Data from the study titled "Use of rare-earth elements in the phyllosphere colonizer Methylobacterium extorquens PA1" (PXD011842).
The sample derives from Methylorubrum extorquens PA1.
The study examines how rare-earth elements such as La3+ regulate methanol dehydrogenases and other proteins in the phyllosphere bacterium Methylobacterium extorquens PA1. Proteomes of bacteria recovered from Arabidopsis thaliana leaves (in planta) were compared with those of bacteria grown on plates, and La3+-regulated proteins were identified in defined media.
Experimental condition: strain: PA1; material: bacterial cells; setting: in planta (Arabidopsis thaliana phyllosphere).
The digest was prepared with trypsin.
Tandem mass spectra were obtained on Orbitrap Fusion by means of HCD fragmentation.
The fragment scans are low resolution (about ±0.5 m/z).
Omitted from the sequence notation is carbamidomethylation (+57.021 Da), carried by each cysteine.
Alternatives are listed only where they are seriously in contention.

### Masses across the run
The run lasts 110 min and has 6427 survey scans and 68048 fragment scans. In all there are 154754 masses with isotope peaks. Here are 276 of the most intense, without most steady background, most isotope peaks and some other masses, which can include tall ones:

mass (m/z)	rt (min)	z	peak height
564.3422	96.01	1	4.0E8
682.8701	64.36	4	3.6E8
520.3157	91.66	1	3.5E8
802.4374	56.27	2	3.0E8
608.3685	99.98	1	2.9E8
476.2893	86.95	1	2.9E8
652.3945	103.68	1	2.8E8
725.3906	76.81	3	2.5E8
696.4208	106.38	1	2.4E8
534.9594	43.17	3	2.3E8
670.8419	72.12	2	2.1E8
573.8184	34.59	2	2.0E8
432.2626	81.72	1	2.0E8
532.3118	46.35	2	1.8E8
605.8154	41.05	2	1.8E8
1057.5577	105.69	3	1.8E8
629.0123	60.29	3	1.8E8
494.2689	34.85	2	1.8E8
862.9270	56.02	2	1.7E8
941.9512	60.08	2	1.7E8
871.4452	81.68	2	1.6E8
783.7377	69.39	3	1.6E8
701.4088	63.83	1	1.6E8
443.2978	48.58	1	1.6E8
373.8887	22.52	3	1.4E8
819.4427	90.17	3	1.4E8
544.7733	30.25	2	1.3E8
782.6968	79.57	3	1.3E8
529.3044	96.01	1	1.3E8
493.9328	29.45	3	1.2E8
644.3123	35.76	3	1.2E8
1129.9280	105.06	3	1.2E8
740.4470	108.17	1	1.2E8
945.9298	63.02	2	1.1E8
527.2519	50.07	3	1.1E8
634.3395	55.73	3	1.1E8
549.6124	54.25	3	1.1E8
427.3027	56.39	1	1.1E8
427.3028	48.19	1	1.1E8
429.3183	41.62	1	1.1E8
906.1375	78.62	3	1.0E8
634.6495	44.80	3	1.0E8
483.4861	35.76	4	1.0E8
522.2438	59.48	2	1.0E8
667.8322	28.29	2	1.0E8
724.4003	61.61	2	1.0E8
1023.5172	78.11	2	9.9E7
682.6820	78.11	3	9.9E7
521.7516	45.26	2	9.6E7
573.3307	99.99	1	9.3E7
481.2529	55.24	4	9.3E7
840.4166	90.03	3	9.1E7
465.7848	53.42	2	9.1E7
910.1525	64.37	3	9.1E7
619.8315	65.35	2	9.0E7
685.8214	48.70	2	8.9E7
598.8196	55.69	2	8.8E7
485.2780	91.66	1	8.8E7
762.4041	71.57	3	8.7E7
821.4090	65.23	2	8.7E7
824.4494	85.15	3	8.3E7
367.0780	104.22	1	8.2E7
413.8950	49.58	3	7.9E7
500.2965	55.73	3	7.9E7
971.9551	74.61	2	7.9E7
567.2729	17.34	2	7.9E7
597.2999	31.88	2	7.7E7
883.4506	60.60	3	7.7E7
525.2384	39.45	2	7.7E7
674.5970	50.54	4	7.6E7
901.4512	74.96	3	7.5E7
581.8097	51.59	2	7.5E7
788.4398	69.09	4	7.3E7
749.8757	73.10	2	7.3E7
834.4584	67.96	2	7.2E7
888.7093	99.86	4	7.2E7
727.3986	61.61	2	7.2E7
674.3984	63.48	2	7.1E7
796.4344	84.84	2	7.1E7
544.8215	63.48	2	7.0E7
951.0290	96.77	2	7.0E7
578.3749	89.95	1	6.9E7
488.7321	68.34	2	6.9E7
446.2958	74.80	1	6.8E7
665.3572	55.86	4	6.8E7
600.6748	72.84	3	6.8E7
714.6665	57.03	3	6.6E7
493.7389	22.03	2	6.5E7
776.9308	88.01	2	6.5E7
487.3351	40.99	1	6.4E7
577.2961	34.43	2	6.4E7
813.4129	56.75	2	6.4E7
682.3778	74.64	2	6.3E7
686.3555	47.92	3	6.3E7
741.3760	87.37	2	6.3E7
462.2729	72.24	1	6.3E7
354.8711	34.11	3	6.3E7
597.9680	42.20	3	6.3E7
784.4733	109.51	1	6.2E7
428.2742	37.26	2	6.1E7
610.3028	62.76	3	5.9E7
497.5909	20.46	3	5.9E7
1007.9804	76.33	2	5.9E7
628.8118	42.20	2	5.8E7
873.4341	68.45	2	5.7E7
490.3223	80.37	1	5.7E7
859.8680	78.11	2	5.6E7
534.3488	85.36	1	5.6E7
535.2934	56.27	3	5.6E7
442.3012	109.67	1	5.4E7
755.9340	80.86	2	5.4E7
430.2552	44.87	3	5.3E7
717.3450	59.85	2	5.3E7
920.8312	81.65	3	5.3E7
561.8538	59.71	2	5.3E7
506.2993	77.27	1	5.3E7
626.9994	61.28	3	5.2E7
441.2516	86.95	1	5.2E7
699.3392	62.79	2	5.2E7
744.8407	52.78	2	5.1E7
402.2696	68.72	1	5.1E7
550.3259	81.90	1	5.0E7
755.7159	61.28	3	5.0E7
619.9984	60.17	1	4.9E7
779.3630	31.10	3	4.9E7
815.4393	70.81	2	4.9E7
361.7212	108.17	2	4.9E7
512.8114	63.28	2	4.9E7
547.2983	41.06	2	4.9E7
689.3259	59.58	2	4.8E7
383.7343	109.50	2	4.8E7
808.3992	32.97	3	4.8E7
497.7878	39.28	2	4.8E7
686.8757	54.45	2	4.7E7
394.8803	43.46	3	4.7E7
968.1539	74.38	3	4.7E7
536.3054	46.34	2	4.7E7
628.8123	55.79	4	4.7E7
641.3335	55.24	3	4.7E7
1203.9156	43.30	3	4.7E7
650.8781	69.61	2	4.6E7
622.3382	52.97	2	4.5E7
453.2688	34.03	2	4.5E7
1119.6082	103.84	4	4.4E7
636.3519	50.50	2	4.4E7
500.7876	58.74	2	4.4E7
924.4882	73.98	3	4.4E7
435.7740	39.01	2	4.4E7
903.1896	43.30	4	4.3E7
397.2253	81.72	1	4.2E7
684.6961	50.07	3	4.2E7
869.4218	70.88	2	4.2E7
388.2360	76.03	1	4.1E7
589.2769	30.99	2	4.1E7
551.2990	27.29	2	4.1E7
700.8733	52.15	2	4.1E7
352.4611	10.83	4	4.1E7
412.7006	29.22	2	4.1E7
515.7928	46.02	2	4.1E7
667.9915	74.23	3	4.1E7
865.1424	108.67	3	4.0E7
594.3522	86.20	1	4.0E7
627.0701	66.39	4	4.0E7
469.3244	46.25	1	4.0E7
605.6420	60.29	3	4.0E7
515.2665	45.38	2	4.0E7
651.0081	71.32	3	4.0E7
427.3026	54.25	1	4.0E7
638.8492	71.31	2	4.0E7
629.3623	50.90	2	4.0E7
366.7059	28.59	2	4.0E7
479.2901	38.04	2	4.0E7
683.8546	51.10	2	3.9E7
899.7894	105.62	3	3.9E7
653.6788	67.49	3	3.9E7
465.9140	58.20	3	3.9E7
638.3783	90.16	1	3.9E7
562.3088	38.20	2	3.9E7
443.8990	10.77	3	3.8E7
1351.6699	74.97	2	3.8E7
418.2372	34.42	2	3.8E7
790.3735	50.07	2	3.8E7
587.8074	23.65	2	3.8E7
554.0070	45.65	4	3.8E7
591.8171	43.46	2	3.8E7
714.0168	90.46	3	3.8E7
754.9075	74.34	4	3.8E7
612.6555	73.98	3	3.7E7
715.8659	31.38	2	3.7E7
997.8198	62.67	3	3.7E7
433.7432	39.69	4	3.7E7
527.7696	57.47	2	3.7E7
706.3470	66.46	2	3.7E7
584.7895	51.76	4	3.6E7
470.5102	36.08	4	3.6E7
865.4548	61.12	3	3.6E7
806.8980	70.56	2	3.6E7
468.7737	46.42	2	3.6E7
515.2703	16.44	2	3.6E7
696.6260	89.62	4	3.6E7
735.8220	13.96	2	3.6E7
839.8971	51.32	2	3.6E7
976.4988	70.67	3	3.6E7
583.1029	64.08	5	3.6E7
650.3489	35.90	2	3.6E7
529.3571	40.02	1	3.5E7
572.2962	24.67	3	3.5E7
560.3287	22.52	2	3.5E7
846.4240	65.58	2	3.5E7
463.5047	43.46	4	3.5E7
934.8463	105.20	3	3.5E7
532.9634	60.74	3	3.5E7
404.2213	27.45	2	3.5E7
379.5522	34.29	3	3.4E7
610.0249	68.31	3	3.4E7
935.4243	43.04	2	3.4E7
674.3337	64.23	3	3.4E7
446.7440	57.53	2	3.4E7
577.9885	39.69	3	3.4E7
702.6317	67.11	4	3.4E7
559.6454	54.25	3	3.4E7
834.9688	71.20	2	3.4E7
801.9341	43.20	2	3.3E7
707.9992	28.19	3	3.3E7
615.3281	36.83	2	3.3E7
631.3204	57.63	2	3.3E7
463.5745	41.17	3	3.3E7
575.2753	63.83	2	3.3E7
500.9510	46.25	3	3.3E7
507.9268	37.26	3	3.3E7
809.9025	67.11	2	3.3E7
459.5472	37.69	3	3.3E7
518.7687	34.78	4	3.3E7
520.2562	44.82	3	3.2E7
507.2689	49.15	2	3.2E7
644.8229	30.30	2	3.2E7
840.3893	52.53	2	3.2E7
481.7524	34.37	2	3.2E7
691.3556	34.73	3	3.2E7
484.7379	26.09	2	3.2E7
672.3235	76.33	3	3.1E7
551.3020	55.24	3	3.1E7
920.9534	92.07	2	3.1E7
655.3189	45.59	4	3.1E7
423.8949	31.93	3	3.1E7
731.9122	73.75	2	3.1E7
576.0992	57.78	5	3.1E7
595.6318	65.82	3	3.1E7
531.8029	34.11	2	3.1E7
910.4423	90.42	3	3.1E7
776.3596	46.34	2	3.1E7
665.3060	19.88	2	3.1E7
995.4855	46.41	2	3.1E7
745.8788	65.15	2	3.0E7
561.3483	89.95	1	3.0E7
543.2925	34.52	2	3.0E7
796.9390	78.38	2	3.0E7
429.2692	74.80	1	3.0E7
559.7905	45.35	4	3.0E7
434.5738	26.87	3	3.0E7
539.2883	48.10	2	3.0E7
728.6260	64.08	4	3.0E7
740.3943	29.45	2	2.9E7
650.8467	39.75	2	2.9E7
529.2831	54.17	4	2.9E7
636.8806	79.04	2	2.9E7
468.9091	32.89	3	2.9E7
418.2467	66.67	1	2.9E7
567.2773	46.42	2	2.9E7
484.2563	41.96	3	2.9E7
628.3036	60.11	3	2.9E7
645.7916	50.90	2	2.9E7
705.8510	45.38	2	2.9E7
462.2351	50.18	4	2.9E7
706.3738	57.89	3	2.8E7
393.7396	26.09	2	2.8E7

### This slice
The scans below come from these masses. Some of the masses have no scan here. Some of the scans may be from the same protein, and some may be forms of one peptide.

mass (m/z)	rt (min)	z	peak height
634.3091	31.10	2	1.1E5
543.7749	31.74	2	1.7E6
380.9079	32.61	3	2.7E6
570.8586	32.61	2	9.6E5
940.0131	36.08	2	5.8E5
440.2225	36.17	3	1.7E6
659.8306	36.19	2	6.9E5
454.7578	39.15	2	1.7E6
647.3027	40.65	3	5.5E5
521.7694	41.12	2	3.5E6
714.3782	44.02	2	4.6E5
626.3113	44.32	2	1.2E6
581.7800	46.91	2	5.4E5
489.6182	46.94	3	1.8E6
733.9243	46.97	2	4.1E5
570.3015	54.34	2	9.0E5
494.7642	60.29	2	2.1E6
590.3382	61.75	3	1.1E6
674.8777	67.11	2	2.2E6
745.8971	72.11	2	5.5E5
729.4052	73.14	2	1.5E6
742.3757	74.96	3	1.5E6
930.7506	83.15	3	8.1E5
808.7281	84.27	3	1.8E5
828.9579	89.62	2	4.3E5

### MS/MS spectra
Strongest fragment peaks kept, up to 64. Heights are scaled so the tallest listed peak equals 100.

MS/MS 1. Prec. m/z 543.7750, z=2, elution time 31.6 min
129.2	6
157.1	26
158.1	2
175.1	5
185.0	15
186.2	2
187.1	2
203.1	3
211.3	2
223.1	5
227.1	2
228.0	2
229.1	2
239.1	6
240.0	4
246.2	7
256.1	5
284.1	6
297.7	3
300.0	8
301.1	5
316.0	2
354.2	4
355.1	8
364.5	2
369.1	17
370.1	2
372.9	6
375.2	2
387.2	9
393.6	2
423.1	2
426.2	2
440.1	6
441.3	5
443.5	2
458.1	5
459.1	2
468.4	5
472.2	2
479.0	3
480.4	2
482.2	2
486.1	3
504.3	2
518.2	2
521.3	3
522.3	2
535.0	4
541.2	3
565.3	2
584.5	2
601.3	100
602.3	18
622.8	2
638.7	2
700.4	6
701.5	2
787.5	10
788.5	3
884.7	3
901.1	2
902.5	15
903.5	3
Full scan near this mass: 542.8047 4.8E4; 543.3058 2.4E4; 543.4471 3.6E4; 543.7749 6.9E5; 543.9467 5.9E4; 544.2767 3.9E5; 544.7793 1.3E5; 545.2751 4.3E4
Peak annotations: 175.1 is y1; 246.2 is y2; 375.2 is y3; 601.3 is y5; 700.4 is y6; 787.5 is y7; 902.5 is y8; 185.0 is b2; 300.0 is b3; 387.2 is b4; 229.1 is y2-NH3; 369.1 is b4-H2O; 157.1 is a2 or y1-H2O; 370.1 is b4-H2O 13C; 602.3 is y5 13C; 701.5 is y6 13C; 788.5 is y7 13C; 903.5 is y8 13C
Best match: ALDSVPEEAR
Assignment confidence: 99%
Source protein: Protein GrpE (grpE, B7L041, Methylorubrum extorquens)

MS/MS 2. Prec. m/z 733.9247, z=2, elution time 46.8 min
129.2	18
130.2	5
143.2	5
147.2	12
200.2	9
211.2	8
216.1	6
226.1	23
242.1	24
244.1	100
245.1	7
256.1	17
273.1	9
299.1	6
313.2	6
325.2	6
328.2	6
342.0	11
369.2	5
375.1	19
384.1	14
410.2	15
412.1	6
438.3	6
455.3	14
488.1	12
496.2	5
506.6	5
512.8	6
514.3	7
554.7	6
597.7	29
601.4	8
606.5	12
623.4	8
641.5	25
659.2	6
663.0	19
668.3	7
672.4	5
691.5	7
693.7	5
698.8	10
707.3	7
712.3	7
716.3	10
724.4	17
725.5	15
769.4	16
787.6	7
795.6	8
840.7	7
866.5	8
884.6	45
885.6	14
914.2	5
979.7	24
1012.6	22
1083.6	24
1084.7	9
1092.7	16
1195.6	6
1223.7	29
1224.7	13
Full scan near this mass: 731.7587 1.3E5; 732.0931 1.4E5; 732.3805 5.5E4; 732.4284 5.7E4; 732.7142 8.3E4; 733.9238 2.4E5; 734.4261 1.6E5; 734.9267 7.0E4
Peak annotations: 147.2 is y1; 244.1 is y2; 375.1 is y3; 488.1 is y4; 601.4 is y5; 672.4 is y6; 787.6 is y7; 884.6 is y8; 1012.6 is y9; 1083.6 is y10; 606.5 is y11++; 663.0 is y12++; 143.2 is b2; 256.1 is b3; 384.1 is b4; 455.3 is b5; 795.6 is b8; 979.7 is b10; 1092.7 is b11; 1223.7 is b12; 129.2 is y1-H2O; 226.1 is y2-H2O; 769.4 is y7-H2O; 438.3 is b5-NH3; 885.6 is y8 13C; 1084.7 is y10 13C; 1224.7 is b12 13C
Best match: AAIQAKPDAILMPK
Assignment confidence: 99%
Source protein: CoA ester lyase (BK022_19255, A0A1S1P2F1, Methylorubrum extorquens)

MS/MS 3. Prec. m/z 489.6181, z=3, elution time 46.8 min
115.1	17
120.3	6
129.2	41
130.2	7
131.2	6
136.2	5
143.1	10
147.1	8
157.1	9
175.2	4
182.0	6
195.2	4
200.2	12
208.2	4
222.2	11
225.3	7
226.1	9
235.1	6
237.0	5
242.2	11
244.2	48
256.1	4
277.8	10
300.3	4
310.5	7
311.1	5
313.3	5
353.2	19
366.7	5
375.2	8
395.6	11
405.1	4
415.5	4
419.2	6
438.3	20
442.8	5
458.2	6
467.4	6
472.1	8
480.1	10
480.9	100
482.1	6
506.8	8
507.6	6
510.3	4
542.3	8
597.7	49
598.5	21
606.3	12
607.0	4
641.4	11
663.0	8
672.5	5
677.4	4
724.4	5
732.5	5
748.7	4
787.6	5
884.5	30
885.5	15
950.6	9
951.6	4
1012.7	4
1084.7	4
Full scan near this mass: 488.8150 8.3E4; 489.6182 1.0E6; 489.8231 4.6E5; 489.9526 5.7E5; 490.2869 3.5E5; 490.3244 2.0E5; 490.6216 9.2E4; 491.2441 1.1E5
Same neutral mass as scan 2, in a different charge state and at about the same time. Recurring here: scan 2's y2, y3, y6, y7, y8, y9, y11++ and y12++.
Peak annotations: 147.1 is y1; 244.2 is y2; 375.2 is y3; 672.5 is y6; 787.6 is y7; 884.5 is y8; 442.8 is y8++; 1012.7 is y9; 506.8 is y9++; 542.3 is y10++; 606.3 is y11++; 663.0 is y12++; 143.1 is b2; 256.1 is b3; 129.2 is y1-H2O; 226.1 is y2-H2O; 438.3 is b5-NH3; 115.1 is a2; 885.5 is y8 13C
Best match: AAIQAKPDAILMPK
Assignment confidence: 99%
Source protein: CoA ester lyase (BK022_19255, A0A1S1P2F1, Methylorubrum extorquens)

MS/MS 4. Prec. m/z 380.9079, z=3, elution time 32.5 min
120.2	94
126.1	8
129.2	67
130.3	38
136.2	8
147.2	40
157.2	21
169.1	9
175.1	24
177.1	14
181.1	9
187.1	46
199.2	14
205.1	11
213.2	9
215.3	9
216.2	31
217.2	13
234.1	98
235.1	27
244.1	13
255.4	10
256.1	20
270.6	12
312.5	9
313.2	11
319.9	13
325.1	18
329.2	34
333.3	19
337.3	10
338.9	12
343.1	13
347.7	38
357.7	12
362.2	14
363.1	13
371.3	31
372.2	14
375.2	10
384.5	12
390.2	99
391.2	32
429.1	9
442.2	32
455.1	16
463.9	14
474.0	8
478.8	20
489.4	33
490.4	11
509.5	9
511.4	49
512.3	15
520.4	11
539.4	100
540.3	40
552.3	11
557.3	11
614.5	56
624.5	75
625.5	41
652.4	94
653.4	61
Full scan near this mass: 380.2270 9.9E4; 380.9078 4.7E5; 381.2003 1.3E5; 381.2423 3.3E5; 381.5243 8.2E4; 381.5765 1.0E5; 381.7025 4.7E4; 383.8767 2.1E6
Peak annotations: 147.2 is y1; 234.1 is y2; 333.3 is y3; 390.2 is y4; 489.4 is y5; 337.3 is y7++; 463.9 is y9++; 520.4 is y10++; 215.3 is b2; 371.3 is b3; 539.4 is b5; 652.4 is b6; 129.2 is y1-H2O; 187.1 is a2; 375.2 is precursor-H2O+++; 391.2 is y4 13C; 490.4 is y5 13C; 540.3 is b5 13C
Best match: TLRPALVGVSK
Assignment confidence: 99%
Source protein: Protein GrpE (grpE, B7L041, Methylorubrum extorquens)

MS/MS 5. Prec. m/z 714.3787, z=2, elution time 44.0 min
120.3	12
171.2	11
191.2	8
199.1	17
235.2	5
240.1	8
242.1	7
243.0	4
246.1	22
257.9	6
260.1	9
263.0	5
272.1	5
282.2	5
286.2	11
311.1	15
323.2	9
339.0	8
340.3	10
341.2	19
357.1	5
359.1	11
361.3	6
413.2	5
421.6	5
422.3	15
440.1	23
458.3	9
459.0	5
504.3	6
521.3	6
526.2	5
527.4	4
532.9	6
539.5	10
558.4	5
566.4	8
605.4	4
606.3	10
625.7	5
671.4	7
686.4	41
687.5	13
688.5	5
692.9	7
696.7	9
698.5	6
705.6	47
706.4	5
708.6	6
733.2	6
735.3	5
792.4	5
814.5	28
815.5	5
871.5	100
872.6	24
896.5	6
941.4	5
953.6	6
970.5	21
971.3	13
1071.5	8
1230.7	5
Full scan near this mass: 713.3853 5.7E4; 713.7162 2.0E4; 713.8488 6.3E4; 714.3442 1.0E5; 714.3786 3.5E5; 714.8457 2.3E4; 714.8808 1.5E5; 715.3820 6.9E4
Peak annotations: 246.1 is y2; 361.3 is y3; 686.4 is y6; 814.5 is y8; 871.5 is y9; 970.5 is y10; 1071.5 is y11; 199.1 is b2; 286.2 is b3; 357.1 is b4; 458.3 is b5; 671.4 is b8; 606.3 is y13-H2O++; 440.1 is b5-H2O; 171.2 is a2; 705.6 is precursor-H2O++; 687.5 is y6 13C; 815.5 is y8 13C; 872.6 is y9 13C; 971.3 is y10 13C
Best match: VVSATVGGAPLDDAR
Assignment confidence: 99%
Source protein: Bifunctional metallophosphatase/5'-nucleotidase (KEC54_08540, A0AAX3WL05, Methylorubrum extorquens)

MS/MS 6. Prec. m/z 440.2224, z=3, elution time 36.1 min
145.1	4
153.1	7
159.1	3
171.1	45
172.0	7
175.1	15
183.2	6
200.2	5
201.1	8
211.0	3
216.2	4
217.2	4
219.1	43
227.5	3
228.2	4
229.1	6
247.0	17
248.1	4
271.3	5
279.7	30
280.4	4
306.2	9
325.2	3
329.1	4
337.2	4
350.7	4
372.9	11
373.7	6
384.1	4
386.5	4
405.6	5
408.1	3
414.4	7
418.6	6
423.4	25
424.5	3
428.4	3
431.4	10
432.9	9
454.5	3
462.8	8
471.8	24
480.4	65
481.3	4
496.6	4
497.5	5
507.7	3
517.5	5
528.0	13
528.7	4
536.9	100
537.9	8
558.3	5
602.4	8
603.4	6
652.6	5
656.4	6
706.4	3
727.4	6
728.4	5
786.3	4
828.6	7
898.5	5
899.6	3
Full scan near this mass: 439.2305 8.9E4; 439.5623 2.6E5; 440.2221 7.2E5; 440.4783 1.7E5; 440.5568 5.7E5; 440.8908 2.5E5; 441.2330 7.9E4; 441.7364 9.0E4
Peak annotations: 175.1 is y1; 558.3 is y4; 337.2 is y5++; 372.9 is y6++; 423.4 is y7++; 480.4 is y8++; 536.9 is y9++; 602.4 is y10++; 247.0 is b2; 528.0 is y9-H2O++; 219.1 is a2
Best match: DMLNTADNIRR
Assignment confidence: 99%
Source protein: Protein GrpE (grpE, B7L041, Methylorubrum extorquens)

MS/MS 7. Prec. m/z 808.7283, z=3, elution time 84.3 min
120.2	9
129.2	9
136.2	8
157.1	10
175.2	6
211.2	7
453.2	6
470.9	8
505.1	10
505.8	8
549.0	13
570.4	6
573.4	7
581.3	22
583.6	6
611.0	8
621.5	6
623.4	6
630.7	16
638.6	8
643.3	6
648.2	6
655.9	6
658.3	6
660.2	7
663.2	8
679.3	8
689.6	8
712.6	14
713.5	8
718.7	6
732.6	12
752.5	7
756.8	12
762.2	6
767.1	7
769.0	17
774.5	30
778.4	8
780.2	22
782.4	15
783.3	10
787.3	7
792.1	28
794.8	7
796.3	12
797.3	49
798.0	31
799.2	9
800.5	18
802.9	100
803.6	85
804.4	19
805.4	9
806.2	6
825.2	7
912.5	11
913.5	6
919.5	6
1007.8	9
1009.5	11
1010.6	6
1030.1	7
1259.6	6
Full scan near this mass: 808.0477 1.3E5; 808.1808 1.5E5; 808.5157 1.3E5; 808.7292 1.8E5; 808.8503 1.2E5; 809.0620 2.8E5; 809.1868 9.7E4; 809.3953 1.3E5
Peak annotations: 175.2 is y1; 581.3 is y5; 912.5 is y8; 1009.5 is y9; 549.0 is y10++; 157.1 is b2; 800.5 is b16++; 778.4 is y15-H2O++; 655.9 is b13-H2O++; 129.2 is a2; 756.8 is b15++ or y21+++; 802.9 is precursor-H2O+++; 120.2 is imm(F); 136.2 is imm(Y); 1010.6 is y9 13C
Best match: GVPLLYAHAGDSFSPSLMSGFDR
Assignment confidence: 90%
Source protein: Bifunctional metallophosphatase/5'-nucleotidase (KEC54_08540, A0AAX3WL05, Methylorubrum extorquens)

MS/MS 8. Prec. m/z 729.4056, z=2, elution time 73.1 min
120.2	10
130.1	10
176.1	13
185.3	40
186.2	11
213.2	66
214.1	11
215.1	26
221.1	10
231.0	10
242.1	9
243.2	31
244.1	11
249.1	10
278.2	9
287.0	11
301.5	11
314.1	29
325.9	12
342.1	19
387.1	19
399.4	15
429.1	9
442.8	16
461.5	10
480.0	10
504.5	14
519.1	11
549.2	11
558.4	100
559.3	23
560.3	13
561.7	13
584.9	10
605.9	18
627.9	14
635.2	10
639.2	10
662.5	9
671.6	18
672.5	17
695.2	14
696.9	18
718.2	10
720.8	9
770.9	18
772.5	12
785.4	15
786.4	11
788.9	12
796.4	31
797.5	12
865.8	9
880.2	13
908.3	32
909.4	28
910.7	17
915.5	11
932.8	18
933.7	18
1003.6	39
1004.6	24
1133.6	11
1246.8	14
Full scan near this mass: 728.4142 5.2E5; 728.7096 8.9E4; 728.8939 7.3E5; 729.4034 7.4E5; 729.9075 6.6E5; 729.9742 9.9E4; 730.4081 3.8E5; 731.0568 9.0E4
Peak annotations: 461.5 is y4; 558.4 is y5; 671.6 is y6; 785.4 is y7; 932.8 is y8; 1003.6 is y9; 213.2 is b2; 130.1 is y1-NH3; 915.5 is y8-NH3; 185.3 is a2; 120.2 is imm(F); 559.3 is y5 13C; 1004.6 is y9 13C
Best match: LVIEAFNLPENAK
Assignment confidence: 99%
Source protein: CoA ester lyase (BK022_19255, A0A1S1P2F1, Methylorubrum extorquens)

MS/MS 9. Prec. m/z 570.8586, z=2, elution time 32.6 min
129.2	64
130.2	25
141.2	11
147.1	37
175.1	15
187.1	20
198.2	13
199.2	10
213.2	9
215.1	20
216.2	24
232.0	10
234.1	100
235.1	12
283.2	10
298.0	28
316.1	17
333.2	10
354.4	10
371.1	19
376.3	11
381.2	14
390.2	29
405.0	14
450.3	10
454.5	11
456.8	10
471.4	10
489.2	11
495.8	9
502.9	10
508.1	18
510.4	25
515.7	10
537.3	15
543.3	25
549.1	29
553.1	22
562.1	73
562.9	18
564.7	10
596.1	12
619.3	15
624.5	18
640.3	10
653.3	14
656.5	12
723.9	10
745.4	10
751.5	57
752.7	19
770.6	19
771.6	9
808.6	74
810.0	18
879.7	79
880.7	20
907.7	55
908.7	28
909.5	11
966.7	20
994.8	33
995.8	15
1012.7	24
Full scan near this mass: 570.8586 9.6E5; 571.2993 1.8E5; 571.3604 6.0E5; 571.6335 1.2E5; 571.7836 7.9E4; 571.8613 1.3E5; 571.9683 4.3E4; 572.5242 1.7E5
The same neutral mass as scan 4, at another charge and at about the same time. Shared peaks include that scan's b2, b3, y1, y2, y3, y4 and y5.
Peak annotations: 147.1 is y1; 234.1 is y2; 333.2 is y3; 390.2 is y4; 489.2 is y5; 770.6 is y8; 215.1 is b2; 371.1 is b3; 751.5 is b7; 808.6 is b8; 907.7 is b9; 994.8 is b10; 129.2 is y1-H2O; 216.2 is y2-H2O; 354.4 is b3-NH3; 450.3 is b4-H2O; 187.1 is a2; 562.1 is precursor-H2O++; 771.6 is y8 13C; 908.7 is b9 13C; 995.8 is b10 13C
Best match: TLRPALVGVSK
Assignment confidence: 99%
Source protein: Protein GrpE (grpE, B7L041, Methylorubrum extorquens)

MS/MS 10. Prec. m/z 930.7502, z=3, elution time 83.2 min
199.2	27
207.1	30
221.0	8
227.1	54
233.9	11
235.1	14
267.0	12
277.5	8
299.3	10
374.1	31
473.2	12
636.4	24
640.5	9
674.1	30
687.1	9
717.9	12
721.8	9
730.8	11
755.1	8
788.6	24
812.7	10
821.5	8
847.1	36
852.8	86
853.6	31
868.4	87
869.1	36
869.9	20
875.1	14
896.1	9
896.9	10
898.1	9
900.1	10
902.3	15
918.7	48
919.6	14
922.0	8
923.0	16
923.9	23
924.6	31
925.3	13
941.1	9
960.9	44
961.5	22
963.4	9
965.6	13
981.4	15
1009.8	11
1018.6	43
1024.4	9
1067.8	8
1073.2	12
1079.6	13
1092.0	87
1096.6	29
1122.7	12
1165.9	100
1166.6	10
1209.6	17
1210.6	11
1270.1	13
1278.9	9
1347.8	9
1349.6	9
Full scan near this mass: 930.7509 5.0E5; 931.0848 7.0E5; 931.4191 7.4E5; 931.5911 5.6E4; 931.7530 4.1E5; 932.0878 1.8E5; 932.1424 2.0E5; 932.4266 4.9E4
Peak annotations: 473.2 is y4; 981.4 is y8; 1096.6 is y9; 1209.6 is y10; 674.1 is y11++; 868.4 is y14++; 960.9 is y16++; 1018.6 is y17++; 1092.0 is y18++; 1165.9 is y19++; 1278.9 is y21++; 852.8 is y21+++; 235.1 is b2; 755.1 is b6; 963.4 is y8-H2O; 207.1 is a2; 1210.6 is y10 13C
Best match: SFPEFFDGQPYEHLDEYSEANIR
Assignment confidence: 99%
Source protein: Transcriptional regulator, GntR family (TK0001_4912, A0A2N9AVZ8, Methylorubrum extorquens)

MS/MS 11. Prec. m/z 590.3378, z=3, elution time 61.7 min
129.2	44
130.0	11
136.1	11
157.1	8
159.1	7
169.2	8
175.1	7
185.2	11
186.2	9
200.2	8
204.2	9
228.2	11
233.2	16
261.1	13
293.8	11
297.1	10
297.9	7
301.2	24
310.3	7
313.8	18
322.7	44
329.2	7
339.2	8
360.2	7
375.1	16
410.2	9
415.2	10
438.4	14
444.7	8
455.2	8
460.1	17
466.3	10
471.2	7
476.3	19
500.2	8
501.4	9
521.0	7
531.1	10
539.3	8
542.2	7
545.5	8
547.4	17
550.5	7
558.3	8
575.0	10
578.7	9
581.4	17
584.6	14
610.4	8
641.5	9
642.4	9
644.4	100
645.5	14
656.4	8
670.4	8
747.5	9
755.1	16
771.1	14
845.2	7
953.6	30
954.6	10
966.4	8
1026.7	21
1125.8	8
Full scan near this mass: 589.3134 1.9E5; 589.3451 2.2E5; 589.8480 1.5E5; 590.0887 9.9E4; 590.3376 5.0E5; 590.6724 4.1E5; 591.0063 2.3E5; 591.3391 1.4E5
Peak annotations: 175.1 is y1; 476.3 is y4; 547.4 is y5; 644.4 is y6; 322.7 is y6++; 953.6 is y9; 641.5 is y12++; 755.1 is y14++; 261.1 is b2; 375.1 is b3; 1026.7 is b9; 1125.8 is b10; 157.1 is y1-H2O; 471.2 is b4-NH3; 558.3 is b5-NH3; 670.4 is b6-H2O; 233.2 is a2; 584.6 is precursor-H2O+++; 645.5 is y6 13C; 954.6 is y9 13C
Best match: MENLSIKPIVPATSLR
Assignment confidence: 99%
Source protein: Transcriptional regulator, GntR family (TK0001_4912, A0A2N9AVZ8, Methylorubrum extorquens)

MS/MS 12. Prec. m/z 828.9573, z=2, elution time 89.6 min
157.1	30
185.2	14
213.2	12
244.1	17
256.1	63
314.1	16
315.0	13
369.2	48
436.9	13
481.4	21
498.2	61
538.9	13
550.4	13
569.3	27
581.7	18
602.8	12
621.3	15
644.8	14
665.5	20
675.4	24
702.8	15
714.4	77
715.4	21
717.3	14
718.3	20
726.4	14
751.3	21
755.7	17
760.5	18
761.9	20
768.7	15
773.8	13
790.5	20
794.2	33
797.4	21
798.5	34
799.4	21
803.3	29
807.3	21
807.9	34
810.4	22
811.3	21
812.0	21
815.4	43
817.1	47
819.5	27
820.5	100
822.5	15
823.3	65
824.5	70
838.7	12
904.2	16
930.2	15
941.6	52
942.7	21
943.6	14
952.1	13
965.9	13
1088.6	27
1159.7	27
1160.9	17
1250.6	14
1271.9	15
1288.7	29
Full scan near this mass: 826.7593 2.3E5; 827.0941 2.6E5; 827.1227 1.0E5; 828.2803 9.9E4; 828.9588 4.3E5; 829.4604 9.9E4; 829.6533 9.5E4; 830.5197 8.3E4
Peak annotations: 714.4 is y6; 941.6 is y8; 1088.6 is y9; 1159.7 is y10; 1288.7 is y11; 644.8 is y11++; 157.1 is b1; 256.1 is b2; 369.2 is b3; 498.2 is b4; 569.3 is b5; 810.4 is y7-NH3; 715.4 is y6 13C; 942.7 is y8 13C; 1160.9 is y10 13C
Best match: (+43.01)-LVIEAFNLPENAKR
Assignment confidence: 85%
Source protein: CoA ester lyase (BK022_19255, A0A1S1P2F1, Methylorubrum extorquens)

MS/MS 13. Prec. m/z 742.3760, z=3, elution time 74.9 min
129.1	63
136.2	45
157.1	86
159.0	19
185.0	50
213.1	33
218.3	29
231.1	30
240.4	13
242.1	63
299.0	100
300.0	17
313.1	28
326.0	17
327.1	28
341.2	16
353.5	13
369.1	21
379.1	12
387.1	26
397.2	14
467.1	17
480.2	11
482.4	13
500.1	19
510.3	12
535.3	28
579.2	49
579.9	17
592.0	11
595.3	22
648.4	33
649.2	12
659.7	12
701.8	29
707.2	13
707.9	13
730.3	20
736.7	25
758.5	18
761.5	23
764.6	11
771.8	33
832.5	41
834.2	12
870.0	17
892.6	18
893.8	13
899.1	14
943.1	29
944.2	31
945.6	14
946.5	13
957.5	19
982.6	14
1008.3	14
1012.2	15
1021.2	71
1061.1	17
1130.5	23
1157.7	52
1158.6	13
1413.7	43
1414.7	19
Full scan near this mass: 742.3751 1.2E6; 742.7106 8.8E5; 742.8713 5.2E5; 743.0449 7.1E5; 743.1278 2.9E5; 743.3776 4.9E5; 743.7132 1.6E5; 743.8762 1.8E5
Peak annotations: 218.3 is y2; 480.2 is y4; 595.3 is y5; 758.5 is y6; 944.2 is y7; 1130.5 is y9; 1413.7 is y12; 707.2 is y12++; 771.8 is y13++; 943.1 is y16++; 1021.2 is y18++; 185.0 is b2; 242.1 is b3; 341.2 is b4; 129.1 is y1-H2O; 1012.2 is y18-H2O++; 157.1 is a2; 892.6 is y15++ or b9-NH3; 736.7 is precursor-H2O+++; 136.2 is imm(Y); 159.0 is imm(W); 1414.7 is y12 13C
Best match: ALGVTEIKPVSGEWYDFDAK
Assignment confidence: 99%
Source protein: D-alanine--D-alanine ligase (ddl, A9VWV8, Methylorubrum extorquens)

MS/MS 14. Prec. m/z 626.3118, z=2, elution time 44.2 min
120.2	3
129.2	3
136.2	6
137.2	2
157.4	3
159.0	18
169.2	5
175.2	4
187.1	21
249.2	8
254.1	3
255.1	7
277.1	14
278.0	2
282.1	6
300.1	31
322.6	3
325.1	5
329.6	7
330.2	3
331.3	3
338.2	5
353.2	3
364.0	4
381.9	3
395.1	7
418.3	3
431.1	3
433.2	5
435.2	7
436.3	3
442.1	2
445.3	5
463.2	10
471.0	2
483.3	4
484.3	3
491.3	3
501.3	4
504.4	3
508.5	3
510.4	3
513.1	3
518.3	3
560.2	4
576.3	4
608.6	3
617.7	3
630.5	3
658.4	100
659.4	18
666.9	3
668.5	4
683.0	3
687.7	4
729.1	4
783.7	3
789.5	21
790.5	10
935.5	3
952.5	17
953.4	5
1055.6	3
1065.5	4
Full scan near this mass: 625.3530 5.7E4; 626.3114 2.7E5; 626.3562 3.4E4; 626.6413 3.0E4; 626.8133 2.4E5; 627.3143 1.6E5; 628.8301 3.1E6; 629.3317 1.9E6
Peak annotations: 175.2 is y1; 504.4 is y4; 658.4 is y6; 789.5 is y7; 952.5 is y8; 1065.5 is y9; 187.1 is b2; 300.1 is b3; 463.2 is b4; 935.5 is y8-NH3; 169.2 is b2-H2O; 282.1 is b3-H2O; 445.3 is b4-H2O; 576.3 is b5-H2O; 159.0 is a2; 435.2 is a4; 136.2 is imm(Y); 659.4 is y6 13C; 790.5 is y7 13C; 953.4 is y8 13C
Best match: SVLYMPGSNQR
Assignment confidence: 99%
Source protein: CoA ester lyase (BK022_19255, A0A1S1P2F1, Methylorubrum extorquens)

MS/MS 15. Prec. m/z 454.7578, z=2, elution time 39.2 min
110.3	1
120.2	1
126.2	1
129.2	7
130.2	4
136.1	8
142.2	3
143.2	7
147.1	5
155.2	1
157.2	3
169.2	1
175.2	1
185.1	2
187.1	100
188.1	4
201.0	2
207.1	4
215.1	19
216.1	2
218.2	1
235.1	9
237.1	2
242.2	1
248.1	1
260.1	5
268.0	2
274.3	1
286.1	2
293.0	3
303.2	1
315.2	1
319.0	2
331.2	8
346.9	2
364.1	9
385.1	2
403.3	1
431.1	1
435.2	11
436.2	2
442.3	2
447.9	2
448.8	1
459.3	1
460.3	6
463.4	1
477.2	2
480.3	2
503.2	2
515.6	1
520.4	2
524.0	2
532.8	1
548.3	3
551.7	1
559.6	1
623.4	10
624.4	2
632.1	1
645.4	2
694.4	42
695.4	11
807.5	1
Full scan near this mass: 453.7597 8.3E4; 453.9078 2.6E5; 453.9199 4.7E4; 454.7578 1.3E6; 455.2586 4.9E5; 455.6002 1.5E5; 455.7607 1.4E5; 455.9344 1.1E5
Peak annotations: 147.1 is y1; 260.1 is y2; 331.2 is y3; 460.3 is y4; 623.4 is y5; 694.4 is y6; 215.1 is b2; 286.1 is b3; 442.3 is y4-H2O; 187.1 is a2; 136.1 is imm(Y); 624.4 is y5 13C; 695.4 is y6 13C
Best match: TLAYEALK
Assignment confidence: 99%
Source protein: Transcriptional regulator, GntR family (TK0001_4912, A0A2N9AVZ8, Methylorubrum extorquens)

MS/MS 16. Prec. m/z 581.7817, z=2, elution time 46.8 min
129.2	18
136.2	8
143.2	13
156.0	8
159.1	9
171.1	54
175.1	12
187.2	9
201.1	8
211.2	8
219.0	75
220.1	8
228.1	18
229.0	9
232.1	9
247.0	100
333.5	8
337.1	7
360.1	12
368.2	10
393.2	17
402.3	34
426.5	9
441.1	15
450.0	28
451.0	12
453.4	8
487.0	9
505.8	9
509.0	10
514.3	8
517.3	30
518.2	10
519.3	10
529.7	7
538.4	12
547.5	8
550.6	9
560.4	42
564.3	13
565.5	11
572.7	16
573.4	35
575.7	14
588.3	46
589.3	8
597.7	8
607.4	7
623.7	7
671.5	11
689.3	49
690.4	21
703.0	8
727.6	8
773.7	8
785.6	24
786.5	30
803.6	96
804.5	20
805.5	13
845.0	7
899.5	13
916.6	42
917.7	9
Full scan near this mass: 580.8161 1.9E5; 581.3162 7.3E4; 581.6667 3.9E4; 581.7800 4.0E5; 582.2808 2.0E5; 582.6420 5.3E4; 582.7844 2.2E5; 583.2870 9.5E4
Relative to scan 6, this peptide measures about 156.10 Da lighter. The peaks in common include that scan's b2 and y1. Moved by the same mass: scan 6's y4 to 402.3 (y3 here).
Peak annotations: 175.1 is y1; 402.3 is y3; 517.3 is y4; 588.3 is y5; 689.3 is y6; 803.6 is y7; 916.6 is y8; 247.0 is b2; 360.1 is b3; 786.5 is y7-NH3; 899.5 is y8-NH3; 219.0 is a2; 572.7 is precursor-H2O++; 518.2 is y4 13C; 589.3 is y5 13C; 690.4 is y6 13C; 804.5 is y7 13C; 917.7 is y8 13C
Best match: DMLNTADNIR
Assignment confidence: 99%
Source protein: Protein GrpE (grpE, B7L041, Methylorubrum extorquens)

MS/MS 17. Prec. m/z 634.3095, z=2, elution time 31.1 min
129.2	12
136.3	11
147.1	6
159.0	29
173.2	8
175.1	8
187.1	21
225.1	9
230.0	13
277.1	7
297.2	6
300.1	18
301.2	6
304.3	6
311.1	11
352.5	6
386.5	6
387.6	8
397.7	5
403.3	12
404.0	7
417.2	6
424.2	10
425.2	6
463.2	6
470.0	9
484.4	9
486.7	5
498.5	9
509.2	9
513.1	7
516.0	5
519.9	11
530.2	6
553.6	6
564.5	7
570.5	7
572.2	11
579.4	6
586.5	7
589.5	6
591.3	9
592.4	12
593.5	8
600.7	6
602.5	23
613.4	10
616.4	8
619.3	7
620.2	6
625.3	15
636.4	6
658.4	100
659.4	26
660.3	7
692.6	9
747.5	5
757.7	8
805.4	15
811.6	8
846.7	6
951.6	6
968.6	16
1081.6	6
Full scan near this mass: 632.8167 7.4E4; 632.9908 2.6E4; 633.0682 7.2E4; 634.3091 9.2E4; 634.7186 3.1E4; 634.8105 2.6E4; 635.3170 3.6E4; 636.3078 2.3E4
Against scan 14, this peptide measures about 16.00 Da heavier. Recurring here: scan 14's b2, b3, b4, y1 and y6. Shifted by that mass: that scan's y7 to 805.4, y8 to 968.6, y9 to 1081.6.
Peak annotations: 175.1 is y1; 417.2 is y3; 658.4 is y6; 805.4 is y7; 403.3 is y7++; 968.6 is y8; 1081.6 is y9; 187.1 is b2; 300.1 is b3; 463.2 is b4; 159.0 is a2; 625.3 is precursor-H2O++; 659.4 is y6 13C
Best match: SVLYM(+15.99)PGSNQR
Assignment confidence: 99%
Source protein: CoA ester lyase (BK022_19255, A0A1S1P2F1, Methylorubrum extorquens)

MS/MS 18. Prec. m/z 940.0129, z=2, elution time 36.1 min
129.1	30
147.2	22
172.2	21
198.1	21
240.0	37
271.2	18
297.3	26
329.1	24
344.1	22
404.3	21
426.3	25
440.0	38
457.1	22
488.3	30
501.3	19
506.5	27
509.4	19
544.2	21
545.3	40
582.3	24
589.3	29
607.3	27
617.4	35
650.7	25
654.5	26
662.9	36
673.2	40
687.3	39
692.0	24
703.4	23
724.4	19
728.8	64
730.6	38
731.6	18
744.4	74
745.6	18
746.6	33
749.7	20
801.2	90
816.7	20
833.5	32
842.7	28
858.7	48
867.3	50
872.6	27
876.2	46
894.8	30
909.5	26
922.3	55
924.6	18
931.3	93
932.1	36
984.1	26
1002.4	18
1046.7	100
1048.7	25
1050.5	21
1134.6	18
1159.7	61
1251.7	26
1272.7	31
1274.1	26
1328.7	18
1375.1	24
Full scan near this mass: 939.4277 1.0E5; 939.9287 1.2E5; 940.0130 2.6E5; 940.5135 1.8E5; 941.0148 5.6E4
Peak annotations: no assignments
Best match: unknown

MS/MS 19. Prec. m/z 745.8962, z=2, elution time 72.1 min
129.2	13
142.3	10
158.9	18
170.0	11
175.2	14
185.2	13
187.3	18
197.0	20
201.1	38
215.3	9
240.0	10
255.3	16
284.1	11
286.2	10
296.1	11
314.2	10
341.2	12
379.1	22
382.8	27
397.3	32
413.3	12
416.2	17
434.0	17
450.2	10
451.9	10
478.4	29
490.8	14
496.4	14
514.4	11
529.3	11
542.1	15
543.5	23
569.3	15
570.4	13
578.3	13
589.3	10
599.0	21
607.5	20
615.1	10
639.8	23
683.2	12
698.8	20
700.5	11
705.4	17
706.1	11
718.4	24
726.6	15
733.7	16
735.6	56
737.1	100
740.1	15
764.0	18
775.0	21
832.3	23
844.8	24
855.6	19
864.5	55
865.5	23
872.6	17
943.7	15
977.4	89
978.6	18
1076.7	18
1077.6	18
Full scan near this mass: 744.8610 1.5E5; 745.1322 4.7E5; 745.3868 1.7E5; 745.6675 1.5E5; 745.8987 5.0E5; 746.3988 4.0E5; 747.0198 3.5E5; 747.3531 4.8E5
Peak annotations: 175.2 is y1; 478.4 is y4; 607.5 is y5; 735.6 is y6; 864.5 is y7; 977.4 is y8; 1076.7 is y9; 201.1 is b2; 314.2 is b3; 514.4 is b5; 718.4 is y6-NH3; 397.3 is b4-H2O; 496.4 is b5-H2O; 286.2 is a3; 589.3 is y5-H2O or y10++; 737.1 is precursor-H2O++; 865.5 is y7 13C; 978.6 is y8 13C
Best match: EALTVLEQEGFVR
Assignment confidence: 99%
Source protein: Transcriptional regulator, GntR family (TK0001_4912, A0A2N9AVZ8, Methylorubrum extorquens)

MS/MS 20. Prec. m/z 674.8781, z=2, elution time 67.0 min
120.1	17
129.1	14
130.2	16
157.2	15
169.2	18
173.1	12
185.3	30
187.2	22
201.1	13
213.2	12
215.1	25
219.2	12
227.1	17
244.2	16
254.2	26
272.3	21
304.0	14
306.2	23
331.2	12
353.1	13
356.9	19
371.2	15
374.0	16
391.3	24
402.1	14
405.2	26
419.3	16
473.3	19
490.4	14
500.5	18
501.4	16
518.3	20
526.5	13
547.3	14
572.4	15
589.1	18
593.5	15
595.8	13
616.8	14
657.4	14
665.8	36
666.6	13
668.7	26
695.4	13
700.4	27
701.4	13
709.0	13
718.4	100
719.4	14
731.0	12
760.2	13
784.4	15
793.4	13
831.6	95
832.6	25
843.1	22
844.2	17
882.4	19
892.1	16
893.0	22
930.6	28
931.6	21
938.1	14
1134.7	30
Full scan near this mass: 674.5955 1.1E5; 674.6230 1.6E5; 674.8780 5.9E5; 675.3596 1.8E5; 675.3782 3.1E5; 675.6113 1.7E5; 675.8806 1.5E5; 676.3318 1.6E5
Peak annotations: 718.4 is y7; 831.6 is y8; 930.6 is y9; 1134.7 is y11; 215.1 is b2; 272.3 is b3; 419.3 is b4; 518.3 is b5; 700.4 is y7-H2O; 254.2 is b3-H2O; 187.2 is a2; 244.2 is a3; 391.3 is a4; 490.4 is a5; 331.2 is y3 or y6++; 665.8 is precursor-H2O++; 120.1 is imm(F); 719.4 is y7 13C; 832.6 is y8 13C; 931.6 is y9 13C
Best match: LTGFVLGTNDLAK
Assignment confidence: 99%
Source protein: CoA ester lyase (BK022_19255, A0A1S1P2F1, Methylorubrum extorquens)

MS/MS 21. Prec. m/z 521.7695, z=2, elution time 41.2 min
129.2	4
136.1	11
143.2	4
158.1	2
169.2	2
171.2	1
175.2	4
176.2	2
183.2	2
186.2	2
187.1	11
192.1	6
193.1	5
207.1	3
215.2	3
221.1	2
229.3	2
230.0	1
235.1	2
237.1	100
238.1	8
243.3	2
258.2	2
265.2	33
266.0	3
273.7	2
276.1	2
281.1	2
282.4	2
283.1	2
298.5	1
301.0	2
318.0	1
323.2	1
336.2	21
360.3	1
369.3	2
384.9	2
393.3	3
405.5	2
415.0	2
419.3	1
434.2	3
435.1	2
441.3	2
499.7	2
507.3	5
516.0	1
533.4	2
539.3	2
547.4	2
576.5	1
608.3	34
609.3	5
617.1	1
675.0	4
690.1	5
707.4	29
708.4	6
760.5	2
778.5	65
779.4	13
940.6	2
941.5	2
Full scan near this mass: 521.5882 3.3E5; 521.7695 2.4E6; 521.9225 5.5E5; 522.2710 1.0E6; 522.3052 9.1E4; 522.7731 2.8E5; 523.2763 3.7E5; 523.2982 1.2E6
Peak annotations: 175.2 is y1; 393.3 is y3; 507.3 is y4; 608.3 is y5; 707.4 is y6; 778.5 is y7; 265.2 is b2; 336.2 is b3; 237.1 is a2; 136.1 is imm(Y); 609.3 is y5 13C; 708.4 is y6 13C
Best match: TYAVTNFAR
Assignment confidence: 99%
Source protein: Protein GrpE (grpE, B7L041, Methylorubrum extorquens)

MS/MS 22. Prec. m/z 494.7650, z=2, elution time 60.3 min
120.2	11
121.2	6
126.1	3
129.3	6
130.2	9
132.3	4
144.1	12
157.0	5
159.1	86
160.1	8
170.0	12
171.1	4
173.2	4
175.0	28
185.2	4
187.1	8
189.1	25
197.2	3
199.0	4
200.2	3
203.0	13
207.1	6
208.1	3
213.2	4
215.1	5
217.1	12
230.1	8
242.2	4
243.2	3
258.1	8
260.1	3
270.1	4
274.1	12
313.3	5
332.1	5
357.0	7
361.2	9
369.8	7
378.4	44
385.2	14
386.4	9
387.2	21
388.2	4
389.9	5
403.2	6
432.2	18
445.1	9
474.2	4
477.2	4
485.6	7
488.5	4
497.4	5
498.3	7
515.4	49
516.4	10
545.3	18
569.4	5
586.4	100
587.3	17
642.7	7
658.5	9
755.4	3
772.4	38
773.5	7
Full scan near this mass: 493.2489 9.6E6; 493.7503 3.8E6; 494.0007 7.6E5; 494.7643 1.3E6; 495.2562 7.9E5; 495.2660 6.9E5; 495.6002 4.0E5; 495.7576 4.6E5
Peak annotations: 175.0 is y1; 274.1 is y2; 387.2 is y3; 515.4 is y4; 586.4 is y5; 772.4 is y6; 217.1 is b2; 403.2 is b3; 474.2 is b4; 498.3 is y4-NH3; 569.4 is y5-NH3; 755.4 is y6-NH3; 199.0 is b2-H2O; 385.2 is b3-H2O; 189.1 is a2; 159.1 is imm(W); 388.2 is y3 13C; 516.4 is y4 13C; 587.3 is y5 13C; 773.5 is y6 13C
Best match: DTWAQLVR
Assignment confidence: 99%
Source protein: CoA ester lyase (BK022_19255, A0A1S1P2F1, Methylorubrum extorquens)

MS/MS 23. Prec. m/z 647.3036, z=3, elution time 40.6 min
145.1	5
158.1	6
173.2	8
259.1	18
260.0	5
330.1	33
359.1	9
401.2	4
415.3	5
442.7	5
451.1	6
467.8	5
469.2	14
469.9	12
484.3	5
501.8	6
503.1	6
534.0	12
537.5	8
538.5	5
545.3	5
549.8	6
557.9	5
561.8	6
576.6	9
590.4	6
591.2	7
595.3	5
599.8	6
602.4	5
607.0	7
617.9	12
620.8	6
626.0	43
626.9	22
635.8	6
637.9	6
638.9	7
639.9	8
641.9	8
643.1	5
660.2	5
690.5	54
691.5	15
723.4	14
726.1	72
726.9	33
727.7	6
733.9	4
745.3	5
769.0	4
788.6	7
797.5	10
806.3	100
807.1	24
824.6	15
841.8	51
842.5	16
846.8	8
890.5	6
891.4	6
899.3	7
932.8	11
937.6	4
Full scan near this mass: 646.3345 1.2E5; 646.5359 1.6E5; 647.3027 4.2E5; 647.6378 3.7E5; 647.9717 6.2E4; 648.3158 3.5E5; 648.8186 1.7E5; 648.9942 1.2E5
Peak annotations: 937.6 is y8; 469.2 is y8++; 534.0 is y9++; 590.4 is y10++; 626.0 is y11++; 690.5 is y12++; 726.1 is y13++; 806.3 is y14++; 841.8 is y15++; 145.1 is b2; 259.1 is b3; 330.1 is b4; 595.3 is b12++; 158.1 is y1-NH3
Best match: SGNACAEALEGEGYRVTR
Assignment confidence: 90%
Source protein: D-alanine--D-alanine ligase (ddl, A9VWV8, Methylorubrum extorquens)

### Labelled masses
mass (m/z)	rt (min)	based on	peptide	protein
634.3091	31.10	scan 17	SVLYM(+15.99)PGSNQR	CoA ester lyase (A0A1S1P2F1)
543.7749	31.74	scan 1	ALDSVPEEAR	grpE
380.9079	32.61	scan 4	TLRPALVGVSK	grpE
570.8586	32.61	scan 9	TLRPALVGVSK	grpE
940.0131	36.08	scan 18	unknown	-
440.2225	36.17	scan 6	DMLNTADNIRR	grpE
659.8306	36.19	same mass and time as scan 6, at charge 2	DMLNTADNIRR	grpE
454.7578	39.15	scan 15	TLAYEALK	Transcriptional regulator, GntR family (A0A2N9AVZ8)
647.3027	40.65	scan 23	SGNACAEALEGEGYRVTR	ddl
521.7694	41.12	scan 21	TYAVTNFAR	grpE
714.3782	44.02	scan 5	VVSATVGGAPLDDAR	Bifunctional metallophosphatase/5'-nucleotidase (A0AAX3WL05)
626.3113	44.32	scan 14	SVLYMPGSNQR	CoA ester lyase (A0A1S1P2F1)
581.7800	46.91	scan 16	DMLNTADNIR	grpE
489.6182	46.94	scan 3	AAIQAKPDAILMPK	CoA ester lyase (A0A1S1P2F1)
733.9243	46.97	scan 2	AAIQAKPDAILMPK	CoA ester lyase (A0A1S1P2F1)
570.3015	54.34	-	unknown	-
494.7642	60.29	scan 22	DTWAQLVR	CoA ester lyase (A0A1S1P2F1)
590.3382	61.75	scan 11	MENLSIKPIVPATSLR	Transcriptional regulator, GntR family (A0A2N9AVZ8)
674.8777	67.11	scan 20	LTGFVLGTNDLAK	CoA ester lyase (A0A1S1P2F1)
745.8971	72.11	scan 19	EALTVLEQEGFVR	Transcriptional regulator, GntR family (A0A2N9AVZ8)
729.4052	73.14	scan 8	LVIEAFNLPENAK	CoA ester lyase (A0A1S1P2F1)
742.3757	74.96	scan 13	ALGVTEIKPVSGEWYDFDAK	ddl
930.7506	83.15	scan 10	SFPEFFDGQPYEHLDEYSEANIR	Transcriptional regulator, GntR family (A0A2N9AVZ8)
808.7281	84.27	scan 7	GVPLLYAHAGDSFSPSLMSGFDR	Bifunctional metallophosphatase/5'-nucleotidase (A0AAX3WL05)
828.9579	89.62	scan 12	(+43.01)-LVIEAFNLPENAKR	CoA ester lyase (A0A1S1P2F1)

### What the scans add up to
- Scans 1, 4, 6, 9, 16 and 21: 5 peptides of Protein GrpE (grpE, B7L041, Methylorubrum extorquens). These scans cover residues 72-101 and 176-186 of its 202 residues.
- Scans 2, 3, 8, 12, 14, 17, 20 and 22: 6 peptides of CoA ester lyase (BK022_19255, A0A1S1P2F1, Methylorubrum extorquens). These scans cover residues 9-19, 84-97, 149-169 and 248-261 of its 296 residues.
- Scans 5 and 7: 2 peptides of Bifunctional metallophosphatase/5'-nucleotidase (KEC54_08540, A0AAX3WL05, Methylorubrum extorquens). These scans cover residues 70-92 and 430-444 of its 504 residues.
- Scans 10, 11, 15 and 19: 4 peptides of Transcriptional regulator, GntR family (TK0001_4912, A0A2N9AVZ8, Methylorubrum extorquens). These scans cover residues 24-47, 82-94 and 144-166 of its 250 residues.
- Scans 13 and 23: 2 peptides of D-alanine--D-alanine ligase (ddl, A9VWV8, Methylorubrum extorquens). These scans cover residues 22-39 and 190-209 of its 307 residues.